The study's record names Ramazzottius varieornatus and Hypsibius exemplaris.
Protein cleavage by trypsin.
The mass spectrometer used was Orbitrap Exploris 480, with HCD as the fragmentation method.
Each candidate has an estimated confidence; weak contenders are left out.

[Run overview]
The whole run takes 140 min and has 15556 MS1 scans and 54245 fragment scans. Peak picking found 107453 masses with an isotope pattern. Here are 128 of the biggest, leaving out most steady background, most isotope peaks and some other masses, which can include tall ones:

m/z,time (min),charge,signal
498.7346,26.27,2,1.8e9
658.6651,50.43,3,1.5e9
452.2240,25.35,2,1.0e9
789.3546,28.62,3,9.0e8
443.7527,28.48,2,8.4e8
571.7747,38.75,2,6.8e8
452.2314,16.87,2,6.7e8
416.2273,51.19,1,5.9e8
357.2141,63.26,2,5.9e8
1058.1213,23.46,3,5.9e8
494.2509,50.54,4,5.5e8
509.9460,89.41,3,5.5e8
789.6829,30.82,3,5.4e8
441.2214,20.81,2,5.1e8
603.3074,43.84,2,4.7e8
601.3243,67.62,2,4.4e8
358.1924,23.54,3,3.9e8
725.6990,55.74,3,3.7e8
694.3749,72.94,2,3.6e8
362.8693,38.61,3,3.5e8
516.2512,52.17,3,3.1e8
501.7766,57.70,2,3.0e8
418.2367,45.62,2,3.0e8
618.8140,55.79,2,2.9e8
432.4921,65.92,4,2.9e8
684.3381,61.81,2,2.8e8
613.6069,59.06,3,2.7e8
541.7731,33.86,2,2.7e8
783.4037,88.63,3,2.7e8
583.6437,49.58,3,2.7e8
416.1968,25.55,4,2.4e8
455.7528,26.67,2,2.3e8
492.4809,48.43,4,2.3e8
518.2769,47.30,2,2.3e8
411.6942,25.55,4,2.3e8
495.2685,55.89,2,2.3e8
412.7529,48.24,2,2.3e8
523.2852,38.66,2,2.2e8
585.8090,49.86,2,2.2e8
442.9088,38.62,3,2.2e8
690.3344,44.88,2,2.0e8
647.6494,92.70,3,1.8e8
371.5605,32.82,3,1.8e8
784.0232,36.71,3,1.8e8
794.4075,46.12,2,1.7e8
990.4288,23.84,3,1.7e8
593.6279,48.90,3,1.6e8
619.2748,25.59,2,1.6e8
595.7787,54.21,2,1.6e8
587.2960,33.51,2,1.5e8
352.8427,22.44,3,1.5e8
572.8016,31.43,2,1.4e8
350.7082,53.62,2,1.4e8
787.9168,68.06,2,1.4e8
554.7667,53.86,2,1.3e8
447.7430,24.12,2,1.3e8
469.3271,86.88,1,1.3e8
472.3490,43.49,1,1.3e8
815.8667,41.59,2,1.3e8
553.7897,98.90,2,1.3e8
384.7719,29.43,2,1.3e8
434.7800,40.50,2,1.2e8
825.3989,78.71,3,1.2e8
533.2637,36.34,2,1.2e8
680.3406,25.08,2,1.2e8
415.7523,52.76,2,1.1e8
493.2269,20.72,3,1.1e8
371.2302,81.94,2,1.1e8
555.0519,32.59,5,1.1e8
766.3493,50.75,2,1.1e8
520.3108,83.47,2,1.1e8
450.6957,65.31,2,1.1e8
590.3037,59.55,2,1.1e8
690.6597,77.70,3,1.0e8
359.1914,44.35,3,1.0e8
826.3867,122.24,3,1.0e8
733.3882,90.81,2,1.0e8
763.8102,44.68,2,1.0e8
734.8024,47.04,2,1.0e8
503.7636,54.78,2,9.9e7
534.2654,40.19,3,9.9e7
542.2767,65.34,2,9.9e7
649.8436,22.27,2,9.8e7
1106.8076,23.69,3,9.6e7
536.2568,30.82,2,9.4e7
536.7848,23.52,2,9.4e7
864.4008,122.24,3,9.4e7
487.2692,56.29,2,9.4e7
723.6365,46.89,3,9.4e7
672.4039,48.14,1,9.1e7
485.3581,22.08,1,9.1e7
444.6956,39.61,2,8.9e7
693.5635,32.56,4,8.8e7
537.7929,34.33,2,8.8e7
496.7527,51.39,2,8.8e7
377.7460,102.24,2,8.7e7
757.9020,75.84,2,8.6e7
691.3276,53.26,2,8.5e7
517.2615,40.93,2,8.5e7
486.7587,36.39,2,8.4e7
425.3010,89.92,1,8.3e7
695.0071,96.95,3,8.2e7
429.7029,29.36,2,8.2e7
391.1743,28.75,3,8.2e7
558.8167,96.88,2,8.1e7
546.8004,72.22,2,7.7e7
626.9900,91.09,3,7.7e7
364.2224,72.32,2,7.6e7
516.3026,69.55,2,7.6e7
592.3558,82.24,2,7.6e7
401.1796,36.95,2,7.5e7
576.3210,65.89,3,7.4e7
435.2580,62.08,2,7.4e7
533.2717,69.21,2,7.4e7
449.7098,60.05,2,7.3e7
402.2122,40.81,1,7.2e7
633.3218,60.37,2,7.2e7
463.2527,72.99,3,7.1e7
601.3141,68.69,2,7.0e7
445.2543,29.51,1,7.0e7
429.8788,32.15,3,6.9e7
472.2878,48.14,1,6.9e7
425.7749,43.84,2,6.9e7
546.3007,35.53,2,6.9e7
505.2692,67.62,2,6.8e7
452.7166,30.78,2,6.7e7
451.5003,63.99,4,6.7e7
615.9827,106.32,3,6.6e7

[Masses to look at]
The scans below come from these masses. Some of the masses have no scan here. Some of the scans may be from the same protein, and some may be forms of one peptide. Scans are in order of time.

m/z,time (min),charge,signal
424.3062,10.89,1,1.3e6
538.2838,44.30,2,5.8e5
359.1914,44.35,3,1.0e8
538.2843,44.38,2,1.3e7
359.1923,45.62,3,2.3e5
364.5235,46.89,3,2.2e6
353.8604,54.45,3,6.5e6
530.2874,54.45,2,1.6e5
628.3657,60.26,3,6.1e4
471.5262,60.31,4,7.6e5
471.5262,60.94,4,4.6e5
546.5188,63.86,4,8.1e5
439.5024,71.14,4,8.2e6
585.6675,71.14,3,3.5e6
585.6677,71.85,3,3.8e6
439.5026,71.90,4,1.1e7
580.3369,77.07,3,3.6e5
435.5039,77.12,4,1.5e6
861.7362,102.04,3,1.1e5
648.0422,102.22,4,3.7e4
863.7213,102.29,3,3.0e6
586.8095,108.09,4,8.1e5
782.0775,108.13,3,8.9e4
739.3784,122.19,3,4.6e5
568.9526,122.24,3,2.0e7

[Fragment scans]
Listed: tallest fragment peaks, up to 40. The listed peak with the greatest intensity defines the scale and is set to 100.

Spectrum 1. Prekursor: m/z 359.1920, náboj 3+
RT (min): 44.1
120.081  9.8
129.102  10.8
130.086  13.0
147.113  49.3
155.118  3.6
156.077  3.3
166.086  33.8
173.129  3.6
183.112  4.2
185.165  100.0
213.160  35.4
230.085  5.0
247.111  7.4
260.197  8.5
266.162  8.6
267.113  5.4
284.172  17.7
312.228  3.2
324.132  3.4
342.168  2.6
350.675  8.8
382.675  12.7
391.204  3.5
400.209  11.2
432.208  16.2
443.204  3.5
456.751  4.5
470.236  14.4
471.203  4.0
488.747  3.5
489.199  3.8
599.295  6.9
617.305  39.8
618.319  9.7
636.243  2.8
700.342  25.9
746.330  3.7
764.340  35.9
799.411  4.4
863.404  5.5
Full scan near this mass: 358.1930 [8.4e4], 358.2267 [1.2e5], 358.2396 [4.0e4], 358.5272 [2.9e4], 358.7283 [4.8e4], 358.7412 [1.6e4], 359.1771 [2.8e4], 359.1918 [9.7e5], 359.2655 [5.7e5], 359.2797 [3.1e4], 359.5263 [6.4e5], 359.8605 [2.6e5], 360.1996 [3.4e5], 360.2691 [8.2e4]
Top candidate: VLVM[+15.9949]FGEHK 0.99
Protein: Vitellogenin (RvY_01073-1, A0A1D1UL42)
Ion assignments:
120.081: Imm-F
129.102: y1-H2O
130.086: y1-NH3
147.113: y1
185.165: a2
213.160: b2
247.111: internal VM[+15.9949]
266.162: y2-H2O
284.172: y2
312.228: b3
324.132: internal GEH
350.675: y6-CH4SO 2+
382.675: y6 2+
400.209: y7-CH4SO 2+
432.208: y7 2+
456.751: y8-CH4SO 2+
470.236: y4
471.203: internal FGEH
488.747: y8 2+
599.295: y5-H2O
617.305: y5
700.342: y6-CH4SO
746.330: y6-H2O
764.340: y6
799.411: y7-CH4SO
863.404: y7

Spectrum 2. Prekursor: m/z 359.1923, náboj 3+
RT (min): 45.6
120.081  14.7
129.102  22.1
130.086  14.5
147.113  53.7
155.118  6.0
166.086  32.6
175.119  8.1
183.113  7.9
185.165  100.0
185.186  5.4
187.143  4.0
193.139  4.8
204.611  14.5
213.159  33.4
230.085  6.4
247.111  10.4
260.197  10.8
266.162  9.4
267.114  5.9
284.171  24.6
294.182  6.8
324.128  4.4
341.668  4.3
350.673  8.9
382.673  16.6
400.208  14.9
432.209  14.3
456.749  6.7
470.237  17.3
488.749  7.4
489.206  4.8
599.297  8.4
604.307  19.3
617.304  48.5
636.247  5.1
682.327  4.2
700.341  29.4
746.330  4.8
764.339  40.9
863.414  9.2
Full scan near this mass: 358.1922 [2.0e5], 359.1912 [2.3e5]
The same precursor as scan 1, but 2 min later. Shared peaks include that scan's y2, y4, y5, y6, y6 2+, y7, y7 2+ and y8 2+.
Top candidate: VLVM[+15.9949]FGEHK 0.99
Protein: Vitellogenin (RvY_01073-1, A0A1D1UL42)
Ion assignments:
120.081: Imm-F
129.102: y1-H2O
130.086: y1-NH3
147.113: y1
185.165: a2
213.159: b2
247.111: internal VM[+15.9949]
266.162: y2-H2O
284.171: y2
324.128: internal GEH
350.673: y6-CH4SO 2+
382.673: y6 2+
400.208: y7-CH4SO 2+
432.209: y7 2+
456.749: y8-CH4SO 2+
470.237: y4
488.749: y8 2+
599.297: y5-H2O
617.304: y5
700.341: y6-CH4SO
746.330: y6-H2O
764.339: y6
863.414: y7

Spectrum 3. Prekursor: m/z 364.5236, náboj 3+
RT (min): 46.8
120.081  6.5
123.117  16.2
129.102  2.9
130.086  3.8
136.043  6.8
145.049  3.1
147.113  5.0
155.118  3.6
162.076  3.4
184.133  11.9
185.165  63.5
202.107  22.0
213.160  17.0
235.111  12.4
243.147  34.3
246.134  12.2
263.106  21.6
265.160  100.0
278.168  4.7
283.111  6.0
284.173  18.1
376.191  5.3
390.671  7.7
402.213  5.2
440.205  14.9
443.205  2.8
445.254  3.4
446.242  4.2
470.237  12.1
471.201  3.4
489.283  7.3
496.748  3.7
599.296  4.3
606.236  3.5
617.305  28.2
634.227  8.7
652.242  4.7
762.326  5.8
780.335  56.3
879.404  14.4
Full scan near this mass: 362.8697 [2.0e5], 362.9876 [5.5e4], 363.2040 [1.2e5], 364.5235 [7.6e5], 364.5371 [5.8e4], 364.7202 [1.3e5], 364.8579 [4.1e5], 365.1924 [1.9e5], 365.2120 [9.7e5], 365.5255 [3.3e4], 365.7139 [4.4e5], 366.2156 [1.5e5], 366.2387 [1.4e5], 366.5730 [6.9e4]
Against scan 2, the neutral mass is about 15.99 Da heavier. Recurring here: that scan's b2, y1, y2, y4 and y5. Shifted by that mass, divided by the ion's charge: that scan's y6 to 780.335, y6 2+ to 390.671, y7 to 879.404, y7 2+ to 440.205, y8 2+ to 496.748.
Top candidate: VLVM[+31.9898]FGEHK 0.90
Protein: Vitellogenin (RvY_01073-1, A0A1D1UL42)
Ion assignments:
120.081: Imm-F
129.102: y1-H2O
130.086: y1-NH3
147.113: y1
185.165: a2
213.160: b2
235.111: internal VM[+31.9898]-CO
263.106: internal VM[+31.9898]
284.173: y2
376.191: internal LVM[+31.9898]
390.671: y6 2+
440.205: y7 2+
470.237: y4
471.201: internal FGEH
496.748: y8 2+
599.296: y5-H2O
617.305: y5
762.326: y6-H2O
780.335: y6
879.404: y7

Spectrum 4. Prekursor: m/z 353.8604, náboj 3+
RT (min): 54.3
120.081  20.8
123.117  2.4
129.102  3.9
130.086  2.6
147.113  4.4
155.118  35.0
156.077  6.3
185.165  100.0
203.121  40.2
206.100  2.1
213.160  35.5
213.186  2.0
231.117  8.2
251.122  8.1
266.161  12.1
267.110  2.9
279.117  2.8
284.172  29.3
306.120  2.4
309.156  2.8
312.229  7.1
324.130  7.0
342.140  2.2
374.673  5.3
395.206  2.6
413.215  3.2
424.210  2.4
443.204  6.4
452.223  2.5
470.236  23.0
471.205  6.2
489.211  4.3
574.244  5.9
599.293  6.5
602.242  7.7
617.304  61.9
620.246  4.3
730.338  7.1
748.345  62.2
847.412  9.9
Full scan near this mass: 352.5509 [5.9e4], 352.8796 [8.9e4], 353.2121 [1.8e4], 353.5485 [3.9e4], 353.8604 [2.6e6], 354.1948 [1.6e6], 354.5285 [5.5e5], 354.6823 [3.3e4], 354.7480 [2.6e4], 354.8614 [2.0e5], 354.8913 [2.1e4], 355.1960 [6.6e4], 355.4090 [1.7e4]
Against scan 1, the neutral mass is about 15.99 Da lighter. The peaks in common include scan 1's b2, b3, y1, y2, y4 and y5. Moved by the same mass, divided by the ion's charge: that scan's y6 to 748.345, y6 2+ to 374.673, y7 to 847.412, y7 2+ to 424.210.
Top candidate: VLVMFGEHK 0.99
Protein: Vitellogenin (RvY_01073-1, A0A1D1UL42)
Ion assignments:
120.081: Imm-F
129.102: y1-H2O
130.086: y1-NH3
147.113: y1
185.165: a2
203.121: internal VM-CO
213.160: b2
231.117: internal VM
251.122: internal MF-CO
266.161: y2-H2O
267.110: internal EH
279.117: internal MF
284.172: y2
306.120: internal GEH-H2O
309.156: y5 2+
312.229: b3
324.130: internal GEH
374.673: y6 2+
395.206: y3-H2O
413.215: y3
424.210: y7 2+
452.223: y4-H2O
470.236: y4
599.293: y5-H2O
617.304: y5
730.338: y6-H2O
748.345: y6
847.412: y7

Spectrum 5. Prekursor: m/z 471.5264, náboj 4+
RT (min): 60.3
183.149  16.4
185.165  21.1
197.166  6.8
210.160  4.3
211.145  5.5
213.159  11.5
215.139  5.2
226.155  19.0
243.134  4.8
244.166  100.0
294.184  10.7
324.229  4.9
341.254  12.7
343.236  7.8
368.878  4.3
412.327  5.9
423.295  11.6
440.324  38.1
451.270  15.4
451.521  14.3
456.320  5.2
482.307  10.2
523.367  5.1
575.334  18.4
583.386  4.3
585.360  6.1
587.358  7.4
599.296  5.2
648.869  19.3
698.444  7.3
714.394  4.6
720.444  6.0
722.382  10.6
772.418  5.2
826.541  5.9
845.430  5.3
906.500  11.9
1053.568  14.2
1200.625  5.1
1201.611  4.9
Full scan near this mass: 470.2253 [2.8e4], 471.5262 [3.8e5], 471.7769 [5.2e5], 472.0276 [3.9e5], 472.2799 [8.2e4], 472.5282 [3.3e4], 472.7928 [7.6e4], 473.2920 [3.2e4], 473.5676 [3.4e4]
Top candidate: KVLVM[+15.9949]FGEHKIEIVPK 0.99
Protein: Vitellogenin (RvY_01073-1, A0A1D1UL42)
Ion assignments:
185.165: internal VL-CO
210.160: b2-H2O
211.145: b2-NH3
213.159: internal VL
215.139: internal IE-CO
226.155: y2-H2O
243.134: internal IE
244.166: y2
294.184: b5 2+
324.229: b3-NH3
341.254: b3
343.236: y3
412.327: a4
423.295: b4-NH3
440.324: b4
456.320: y4
482.307: y8 2+
575.334: y10 2+
585.360: y5
587.358: b5
648.869: y11 2+
698.444: y6
714.394: b12 2+
722.382: y12 2+
826.541: y7

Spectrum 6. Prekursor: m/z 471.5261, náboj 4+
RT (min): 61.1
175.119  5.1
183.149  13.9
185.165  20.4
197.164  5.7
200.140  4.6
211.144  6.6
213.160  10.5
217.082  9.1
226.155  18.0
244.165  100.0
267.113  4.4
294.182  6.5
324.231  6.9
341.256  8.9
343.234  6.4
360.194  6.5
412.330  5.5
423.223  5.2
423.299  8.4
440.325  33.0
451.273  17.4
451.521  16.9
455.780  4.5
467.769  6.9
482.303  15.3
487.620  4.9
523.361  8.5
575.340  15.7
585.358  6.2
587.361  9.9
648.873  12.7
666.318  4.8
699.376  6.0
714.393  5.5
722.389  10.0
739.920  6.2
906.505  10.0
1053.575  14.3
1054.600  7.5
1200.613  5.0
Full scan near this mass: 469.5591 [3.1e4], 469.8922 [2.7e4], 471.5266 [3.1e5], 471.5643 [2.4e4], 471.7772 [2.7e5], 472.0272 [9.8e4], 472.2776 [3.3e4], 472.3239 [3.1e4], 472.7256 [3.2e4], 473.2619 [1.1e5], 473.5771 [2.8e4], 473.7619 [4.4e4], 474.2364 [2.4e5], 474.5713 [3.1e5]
Same precursor as scan 5. Recurring here: scan 5's b12 2+, y2, y3, y5, y8 2+, y10 2+, y11 2+ and y12 2+.
Top candidate: KVLVM[+15.9949]FGEHKIEIVPK 0.99
Protein: Vitellogenin (RvY_01073-1, A0A1D1UL42)
Ion assignments:
185.165: internal VL-CO
211.144: b2-NH3
213.160: internal VL
226.155: y2-H2O
244.165: y2
294.182: b5 2+
324.231: b3-NH3
341.256: b3
343.234: y3
360.194: internal LVM[+15.9949]
412.330: a4
423.299: b4-NH3
440.325: b4
482.303: y8 2+
523.361: b5-CH4SO
575.340: y10 2+
585.358: y5
587.361: b5
648.873: y11 2+
714.393: b12 2+
722.389: y12 2+

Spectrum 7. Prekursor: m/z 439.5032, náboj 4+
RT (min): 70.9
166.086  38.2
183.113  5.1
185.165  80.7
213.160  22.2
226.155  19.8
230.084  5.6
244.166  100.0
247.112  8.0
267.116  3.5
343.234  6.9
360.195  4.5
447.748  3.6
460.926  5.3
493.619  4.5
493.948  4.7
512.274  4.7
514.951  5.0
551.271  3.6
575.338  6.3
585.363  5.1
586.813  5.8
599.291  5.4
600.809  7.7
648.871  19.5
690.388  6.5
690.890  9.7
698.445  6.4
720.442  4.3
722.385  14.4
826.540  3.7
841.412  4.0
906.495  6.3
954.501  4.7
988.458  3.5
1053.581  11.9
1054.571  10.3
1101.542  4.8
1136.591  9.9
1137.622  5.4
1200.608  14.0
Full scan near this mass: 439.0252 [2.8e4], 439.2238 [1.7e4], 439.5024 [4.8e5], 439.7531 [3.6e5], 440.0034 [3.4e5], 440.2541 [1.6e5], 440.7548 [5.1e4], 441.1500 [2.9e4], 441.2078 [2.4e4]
Against scan 6, the neutral mass is about 128.09 Da lighter. Recurring here: that scan's y2, y3, y5, y10 2+, y11 2+ and y12 2+. Moved by the same mass: scan 6's b3 to 213.160 (b2 here).
Top candidate: VLVM[+15.9949]FGEHKIEIVPK 0.99
Protein: Vitellogenin (RvY_01073-1, A0A1D1UL42)
Ion assignments:
185.165: a2
213.160: b2
226.155: y2-H2O
244.166: y2
247.112: internal VM[+15.9949]
343.234: y3
360.195: internal LVM[+15.9949]
514.951: y13 3+
575.338: y10 2+
585.363: y5
648.871: y11 2+
690.388: y12-CH4SO 2+
690.890: y12-CH4SO 2+ iso1
698.445: y6
722.385: y12 2+
826.540: y7

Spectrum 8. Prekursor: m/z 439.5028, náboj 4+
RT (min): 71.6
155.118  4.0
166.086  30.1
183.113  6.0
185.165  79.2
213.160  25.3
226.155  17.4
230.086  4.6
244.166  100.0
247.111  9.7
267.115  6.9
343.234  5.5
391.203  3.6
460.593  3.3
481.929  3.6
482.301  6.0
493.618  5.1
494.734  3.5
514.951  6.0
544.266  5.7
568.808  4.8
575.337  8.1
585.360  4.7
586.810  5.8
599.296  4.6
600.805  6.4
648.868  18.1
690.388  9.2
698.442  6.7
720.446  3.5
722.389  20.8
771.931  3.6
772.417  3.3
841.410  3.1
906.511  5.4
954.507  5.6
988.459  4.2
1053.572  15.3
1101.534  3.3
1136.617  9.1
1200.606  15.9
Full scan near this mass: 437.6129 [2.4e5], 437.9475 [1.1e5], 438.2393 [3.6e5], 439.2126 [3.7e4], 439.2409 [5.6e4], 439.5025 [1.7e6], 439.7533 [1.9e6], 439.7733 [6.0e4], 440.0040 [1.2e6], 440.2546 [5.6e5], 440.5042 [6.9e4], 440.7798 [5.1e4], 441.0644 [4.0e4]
The same precursor as scan 7. The peaks in common include that scan's y2, y3, y5, y6, y10 2+, y11 2+, y12 2+ and y13 3+.
Top candidate: VLVM[+15.9949]FGEHKIEIVPK 0.99
Protein: Vitellogenin (RvY_01073-1, A0A1D1UL42)
Ion assignments:
185.165: a2
213.160: b2
226.155: y2-H2O
244.166: y2
247.111: internal VM[+15.9949]
343.234: y3
481.929: y12 3+
482.301: y8 2+
514.951: y13 3+
575.337: y10 2+
585.360: y5
648.868: y11 2+
690.388: y12-CH4SO 2+
698.442: y6
722.389: y12 2+
771.931: y13 2+

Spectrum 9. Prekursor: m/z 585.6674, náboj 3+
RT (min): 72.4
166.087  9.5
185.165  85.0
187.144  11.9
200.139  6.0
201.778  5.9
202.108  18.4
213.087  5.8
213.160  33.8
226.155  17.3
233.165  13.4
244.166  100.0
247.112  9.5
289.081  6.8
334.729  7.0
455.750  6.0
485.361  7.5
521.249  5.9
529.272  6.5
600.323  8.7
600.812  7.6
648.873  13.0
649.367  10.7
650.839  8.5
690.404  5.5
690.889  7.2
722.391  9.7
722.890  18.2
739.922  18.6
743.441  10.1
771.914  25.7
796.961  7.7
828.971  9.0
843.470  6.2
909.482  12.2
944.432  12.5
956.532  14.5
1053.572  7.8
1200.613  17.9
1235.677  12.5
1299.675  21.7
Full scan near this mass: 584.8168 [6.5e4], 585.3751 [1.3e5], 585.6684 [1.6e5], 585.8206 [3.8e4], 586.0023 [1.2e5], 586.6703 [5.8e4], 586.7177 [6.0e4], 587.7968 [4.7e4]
Same neutral mass as scan 8, at another charge. Shared peaks include scan 8's b2, y2, y11 2+, y12 2+ and y13 2+.
Top candidate: VLVM[+15.9949]FGEHKIEIVPK 0.90
Protein: Vitellogenin (RvY_01073-1, A0A1D1UL42)
Ion assignments:
185.165: a2
213.160: b2
226.155: y2-H2O
244.166: y2
247.112: internal VM[+15.9949]
529.272: b9 2+
648.873: y11 2+
722.391: y12 2+
739.922: y13-CH4SO 2+
771.914: y13 2+
1235.677: b11-CH4SO
1299.675: b11

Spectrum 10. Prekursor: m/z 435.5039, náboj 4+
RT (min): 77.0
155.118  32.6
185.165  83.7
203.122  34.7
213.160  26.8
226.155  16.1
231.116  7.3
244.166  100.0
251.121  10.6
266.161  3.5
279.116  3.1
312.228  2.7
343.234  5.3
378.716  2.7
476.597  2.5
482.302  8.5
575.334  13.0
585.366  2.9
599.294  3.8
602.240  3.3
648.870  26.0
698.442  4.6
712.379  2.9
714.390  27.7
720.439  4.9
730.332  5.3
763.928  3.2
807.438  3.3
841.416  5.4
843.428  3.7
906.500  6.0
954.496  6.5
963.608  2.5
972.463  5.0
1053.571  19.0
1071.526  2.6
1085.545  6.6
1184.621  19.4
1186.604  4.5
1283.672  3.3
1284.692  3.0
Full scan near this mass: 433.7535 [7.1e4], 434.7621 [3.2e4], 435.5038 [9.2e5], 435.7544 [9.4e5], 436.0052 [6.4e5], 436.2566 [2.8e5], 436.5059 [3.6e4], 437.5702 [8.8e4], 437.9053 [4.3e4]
Against scan 9, the neutral mass is about 15.99 Da lighter. The peaks in common include that scan's b2, y2 and y11 2+. Moved by the same mass, divided by the ion's charge: scan 9's b11 to 1283.672, y12 2+ to 714.390, y13 2+ to 763.928.
Top candidate: VLVMFGEHKIEIVPK 0.99
Protein: Vitellogenin (RvY_01073-1, A0A1D1UL42)
Ion assignments:
185.165: a2
203.122: internal VM-CO
213.160: b2
226.155: y2-H2O
231.116: internal VM
244.166: y2
251.121: internal MF-CO
266.161: internal HK
279.116: internal MF
312.228: b3
343.234: y3
476.597: y12 3+
482.302: y8 2+
575.334: y10 2+
585.366: y5
648.870: y11 2+
698.442: y6
714.390: y12 2+
763.928: y13 2+
963.608: y8
1283.672: b11

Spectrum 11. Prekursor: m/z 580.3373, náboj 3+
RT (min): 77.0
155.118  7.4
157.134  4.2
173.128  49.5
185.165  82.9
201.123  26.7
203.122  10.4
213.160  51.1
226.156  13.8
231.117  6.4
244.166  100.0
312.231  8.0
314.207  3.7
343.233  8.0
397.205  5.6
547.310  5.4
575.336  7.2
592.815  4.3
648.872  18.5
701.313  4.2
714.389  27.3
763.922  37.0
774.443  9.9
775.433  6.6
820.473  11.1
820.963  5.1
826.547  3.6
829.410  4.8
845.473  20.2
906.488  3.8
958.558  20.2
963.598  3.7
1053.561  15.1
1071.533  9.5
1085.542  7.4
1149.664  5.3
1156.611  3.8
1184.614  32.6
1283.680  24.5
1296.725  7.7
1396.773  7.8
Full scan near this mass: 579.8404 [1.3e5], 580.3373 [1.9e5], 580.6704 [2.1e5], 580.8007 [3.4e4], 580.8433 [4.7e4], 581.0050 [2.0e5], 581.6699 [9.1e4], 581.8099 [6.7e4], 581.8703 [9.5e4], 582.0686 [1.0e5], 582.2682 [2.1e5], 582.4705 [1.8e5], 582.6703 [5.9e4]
Same neutral mass as scan 10, at another charge and at about the same time. The peaks in common include that scan's b11, y2, y3, y8, y10 2+, y11 2+, y12 2+ and y13 2+.
Top candidate: VLVMFGEHKIEIVPK 0.99
Protein: Vitellogenin (RvY_01073-1, A0A1D1UL42)
Ion assignments:
185.165: a2
203.122: internal VM-CO
213.160: b2
226.156: y2-H2O
231.117: internal VM
244.166: y2
312.231: b3
343.233: y3
547.310: y14 3+
575.336: y10 2+
648.872: y11 2+
714.389: y12 2+
763.922: y13 2+
820.473: y14 2+
826.547: y7
963.598: y8
1149.664: y10
1283.680: b11
1296.725: y11
1396.773: b12

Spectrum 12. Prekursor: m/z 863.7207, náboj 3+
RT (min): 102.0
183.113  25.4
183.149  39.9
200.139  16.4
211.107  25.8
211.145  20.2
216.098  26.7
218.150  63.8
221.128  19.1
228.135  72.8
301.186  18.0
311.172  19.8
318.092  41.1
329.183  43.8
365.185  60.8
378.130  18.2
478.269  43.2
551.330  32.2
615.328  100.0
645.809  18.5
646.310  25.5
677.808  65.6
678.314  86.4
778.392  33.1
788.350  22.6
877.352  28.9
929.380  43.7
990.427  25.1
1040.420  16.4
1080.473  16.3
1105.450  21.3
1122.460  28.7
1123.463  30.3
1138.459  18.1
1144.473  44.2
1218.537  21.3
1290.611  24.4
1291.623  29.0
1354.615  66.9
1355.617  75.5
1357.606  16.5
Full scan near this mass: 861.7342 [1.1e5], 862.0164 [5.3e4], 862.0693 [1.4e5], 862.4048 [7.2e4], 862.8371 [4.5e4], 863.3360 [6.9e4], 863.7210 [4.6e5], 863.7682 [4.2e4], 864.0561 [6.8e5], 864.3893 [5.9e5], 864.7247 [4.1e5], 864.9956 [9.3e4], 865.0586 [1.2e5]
Top candidate: LNTFDDVSDDLPLSQC[+47.9847]YHLM[+15.9949]AK 0.90
Protein: Vitellogenin (RvY_01073-1, A0A1D1UL42)
Ion assignments:
183.149: internal LP-CO
200.139: a2
211.107: b2-NH3
211.145: internal LP
216.098: internal NT
218.150: y2
228.135: b2
301.186: a3
311.172: b3-H2O
318.092: internal SDD
329.183: b3
365.185: y3
378.130: internal FDD
478.269: y4
551.330: y5-CH4SO
615.328: y5
645.809: y11-CH4SO 2+
646.310: y11-CH4SO 2+ iso1
677.808: y11 2+
678.314: y11 2+ iso1
778.392: y6
788.350: b7-NH3
929.380: y7
1040.420: y8-NH3
1080.473: y9-CH4SO
1122.460: b10
1123.463: b10 iso1
1144.473: y9
1290.611: y11-CH4SO
1291.623: y11-CH4SO iso1
1354.615: y11
1355.617: y11 iso1

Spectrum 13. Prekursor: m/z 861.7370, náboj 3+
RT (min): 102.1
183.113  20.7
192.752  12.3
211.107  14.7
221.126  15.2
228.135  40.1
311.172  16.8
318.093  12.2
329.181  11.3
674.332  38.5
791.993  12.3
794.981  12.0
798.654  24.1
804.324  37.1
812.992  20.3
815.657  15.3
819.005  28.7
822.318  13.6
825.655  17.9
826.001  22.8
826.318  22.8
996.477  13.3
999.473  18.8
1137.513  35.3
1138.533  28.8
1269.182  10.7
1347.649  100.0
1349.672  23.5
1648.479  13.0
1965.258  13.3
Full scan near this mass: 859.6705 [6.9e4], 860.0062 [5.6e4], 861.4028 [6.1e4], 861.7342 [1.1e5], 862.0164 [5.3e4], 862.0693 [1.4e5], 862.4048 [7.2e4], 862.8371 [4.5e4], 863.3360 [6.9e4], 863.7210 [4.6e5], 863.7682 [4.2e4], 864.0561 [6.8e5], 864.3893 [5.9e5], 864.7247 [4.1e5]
Top candidate: LNTFDDVSDDLPLSQC[+57.0215]YHLMAK as its M+1 isotope 0.60
Protein: Vitellogenin (RvY_01073-1, A0A1D1UL42), if the peptide is right
Ion assignments:
211.107: b2-NH3
228.135: b2
311.172: b3-H2O
318.093: internal SDD
329.181: b3
674.332: y11 2+
996.477: y17 2+
1137.513: y9
1347.649: y11

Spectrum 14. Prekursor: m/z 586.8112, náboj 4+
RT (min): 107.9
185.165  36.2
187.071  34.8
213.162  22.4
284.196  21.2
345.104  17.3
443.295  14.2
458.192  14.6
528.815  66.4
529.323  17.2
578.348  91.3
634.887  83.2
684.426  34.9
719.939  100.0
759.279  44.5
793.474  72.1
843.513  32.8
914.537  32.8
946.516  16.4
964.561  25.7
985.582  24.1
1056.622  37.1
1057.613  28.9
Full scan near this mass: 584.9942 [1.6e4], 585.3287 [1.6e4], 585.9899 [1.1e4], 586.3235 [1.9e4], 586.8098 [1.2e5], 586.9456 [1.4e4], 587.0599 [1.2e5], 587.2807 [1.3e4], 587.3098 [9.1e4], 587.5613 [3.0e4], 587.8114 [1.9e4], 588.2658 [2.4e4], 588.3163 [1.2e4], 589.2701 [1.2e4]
Top candidate: DADDDNLFAVLVAAAGKNTPAKK 0.99
Protein: Vitellogenin (RvY_01073-1, A0A1D1UL42)
Ion assignments:
185.165: internal VL-CO
187.071: b2
213.162: internal VL
284.196: internal AVL
345.104: internal DDN
443.295: y4
458.192: internal DDNL
528.815: y11 2+
529.323: y16 3+
578.348: y12 2+
634.887: y13 2+
684.426: y14 2+
719.939: y15 2+
759.279: b7
793.474: y16 2+
843.513: y8
914.537: y9
964.561: y19 2+
985.582: y10
1056.622: y11

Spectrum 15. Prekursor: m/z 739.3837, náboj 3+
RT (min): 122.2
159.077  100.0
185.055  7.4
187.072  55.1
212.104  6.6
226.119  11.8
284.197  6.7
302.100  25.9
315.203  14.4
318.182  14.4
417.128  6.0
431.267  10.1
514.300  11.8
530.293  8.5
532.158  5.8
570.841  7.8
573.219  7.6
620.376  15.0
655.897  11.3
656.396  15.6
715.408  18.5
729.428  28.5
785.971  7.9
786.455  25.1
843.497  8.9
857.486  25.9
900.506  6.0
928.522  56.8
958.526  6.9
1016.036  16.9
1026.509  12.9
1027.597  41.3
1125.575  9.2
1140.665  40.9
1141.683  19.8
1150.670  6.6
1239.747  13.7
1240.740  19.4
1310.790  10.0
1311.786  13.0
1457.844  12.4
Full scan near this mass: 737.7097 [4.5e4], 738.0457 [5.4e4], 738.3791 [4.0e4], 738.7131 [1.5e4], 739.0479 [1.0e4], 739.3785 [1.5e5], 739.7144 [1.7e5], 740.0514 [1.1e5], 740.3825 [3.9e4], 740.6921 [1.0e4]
Compared with scan 14, the neutral mass is about 128.09 Da lighter. Recurring here: scan 14's b2. Shifted by that mass, divided by the ion's charge: that scan's y4 to 315.203 (y3 here), y9 to 786.455 (y8 here), y10 to 857.486 (y9 here), y11 to 928.522 (y10 here), y12 2+ to 514.300 (y11 2+ here).
Top candidate: DADDDNLFAVLVAAAGKNTPAK 0.90
Protein: Vitellogenin (RvY_01073-1, A0A1D1UL42)
Ion assignments:
159.077: a2
187.072: b2
284.197: internal AVL
302.100: b3
315.203: y3
318.182: internal FAV
417.128: b4
431.267: internal LFAV
514.300: y11 2+
530.293: y5
532.158: b5
570.841: y12 2+
620.376: y13 2+
655.897: y14 2+
656.396: y14 2+ iso1
715.408: y7
729.428: y15 2+
785.971: y16 2+
786.455: y8
857.486: y9
900.506: y18 2+
928.522: y10
1026.509: b21-H2O 2+
1027.597: y11
1140.665: y12
1239.747: y13
1240.740: y13 iso1
1310.790: y14
1311.786: y14 iso1
1457.844: y15

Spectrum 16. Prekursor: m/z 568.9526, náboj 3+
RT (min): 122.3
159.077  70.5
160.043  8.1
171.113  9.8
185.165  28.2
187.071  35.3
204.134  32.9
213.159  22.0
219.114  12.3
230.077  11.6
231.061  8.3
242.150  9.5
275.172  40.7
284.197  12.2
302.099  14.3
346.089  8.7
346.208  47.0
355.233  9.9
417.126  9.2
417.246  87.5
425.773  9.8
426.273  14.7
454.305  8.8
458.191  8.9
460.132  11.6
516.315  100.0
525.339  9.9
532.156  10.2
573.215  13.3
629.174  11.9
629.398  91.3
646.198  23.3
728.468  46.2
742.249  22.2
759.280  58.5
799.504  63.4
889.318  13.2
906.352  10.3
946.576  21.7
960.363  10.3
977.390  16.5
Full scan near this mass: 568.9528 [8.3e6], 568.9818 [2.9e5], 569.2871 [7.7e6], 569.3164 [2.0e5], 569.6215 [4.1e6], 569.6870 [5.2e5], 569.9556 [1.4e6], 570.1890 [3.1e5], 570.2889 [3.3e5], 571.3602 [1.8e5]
Compared with scan 15, this peptide measures about 511.29 Da lighter. Recurring here: scan 15's b2, b3, b4 and b5. Moved by the same mass: scan 15's y11 to 516.315 (y6 here), y13 to 728.468 (y8 here), y14 to 799.504 (y9 here).
Top candidate: DADDDNLFAVLVAAAGK 0.99
Protein: Vitellogenin (RvY_01073-1, A0A1D1UL42)
Ion assignments:
159.077: a2
171.113: internal AV
185.165: internal VL-CO
187.071: b2
204.134: y2
213.159: internal VL
219.114: internal FA
230.077: internal DN
231.061: internal DD
242.150: internal VAA
275.172: y3
284.197: internal AVL
302.099: b3
346.089: internal DDD
346.208: y4
355.233: internal LVAA
417.126: b4
417.246: y5
458.191: internal DDNL
460.132: internal DDDN
516.315: y6
532.156: b5
629.174: b6-NH3
629.398: y7
646.198: b6
728.468: y8
742.249: b7-NH3
759.280: b7
799.504: y9
889.318: b8-NH3
906.352: b8
946.576: y10
960.363: b9-NH3
977.390: b9

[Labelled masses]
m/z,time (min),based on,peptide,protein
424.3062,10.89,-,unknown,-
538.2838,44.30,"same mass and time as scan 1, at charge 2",VLVM[+15.9949]FGEHK,Vitellogenin (A0A1D1UL42)
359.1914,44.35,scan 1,VLVM[+15.9949]FGEHK,Vitellogenin (A0A1D1UL42)
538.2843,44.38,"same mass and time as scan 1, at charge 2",VLVM[+15.9949]FGEHK,Vitellogenin (A0A1D1UL42)
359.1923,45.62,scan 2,VLVM[+15.9949]FGEHK,Vitellogenin (A0A1D1UL42)
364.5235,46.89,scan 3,VLVM[+31.9898]FGEHK,Vitellogenin (A0A1D1UL42)
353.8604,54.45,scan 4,VLVMFGEHK,Vitellogenin (A0A1D1UL42)
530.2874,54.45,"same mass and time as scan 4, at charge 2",VLVMFGEHK,Vitellogenin (A0A1D1UL42)
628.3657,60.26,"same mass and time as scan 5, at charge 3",KVLVM[+15.9949]FGEHKIEIVPK,Vitellogenin (A0A1D1UL42)
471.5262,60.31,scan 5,KVLVM[+15.9949]FGEHKIEIVPK,Vitellogenin (A0A1D1UL42)
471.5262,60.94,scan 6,KVLVM[+15.9949]FGEHKIEIVPK,Vitellogenin (A0A1D1UL42)
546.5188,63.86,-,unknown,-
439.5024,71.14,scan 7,VLVM[+15.9949]FGEHKIEIVPK,Vitellogenin (A0A1D1UL42)
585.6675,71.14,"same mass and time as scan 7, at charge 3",VLVM[+15.9949]FGEHKIEIVPK,Vitellogenin (A0A1D1UL42)
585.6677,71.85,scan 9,VLVM[+15.9949]FGEHKIEIVPK,Vitellogenin (A0A1D1UL42)
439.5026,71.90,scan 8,VLVM[+15.9949]FGEHKIEIVPK,Vitellogenin (A0A1D1UL42)
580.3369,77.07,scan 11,VLVMFGEHKIEIVPK,Vitellogenin (A0A1D1UL42)
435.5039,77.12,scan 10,VLVMFGEHKIEIVPK,Vitellogenin (A0A1D1UL42)
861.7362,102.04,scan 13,LNTFDDVSDDLPLSQC[+57.0215]YHLMAK as its M+1 isotope (uncertain),"Vitellogenin (A0A1D1UL42), if the peptide is right"
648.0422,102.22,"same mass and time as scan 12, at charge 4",LNTFDDVSDDLPLSQC[+47.9847]YHLM[+15.9949]AK,Vitellogenin (A0A1D1UL42)
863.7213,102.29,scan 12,LNTFDDVSDDLPLSQC[+47.9847]YHLM[+15.9949]AK,Vitellogenin (A0A1D1UL42)
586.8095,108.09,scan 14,DADDDNLFAVLVAAAGKNTPAKK,Vitellogenin (A0A1D1UL42)
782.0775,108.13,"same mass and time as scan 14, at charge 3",DADDDNLFAVLVAAAGKNTPAKK,Vitellogenin (A0A1D1UL42)
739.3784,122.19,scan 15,DADDDNLFAVLVAAAGKNTPAK,Vitellogenin (A0A1D1UL42)
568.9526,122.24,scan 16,DADDDNLFAVLVAAAGK,Vitellogenin (A0A1D1UL42)

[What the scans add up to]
- Scans 1, 2, 3, 4, 5, 6, 7, 8, 9, 10, 11, 12, 14, 15 and 16: 7 peptides of Vitellogenin (RvY_01073-1, A0A1D1UL42). These scans cover residues 1570-1629 of its 1785 residues. Scan 13 may belong here too.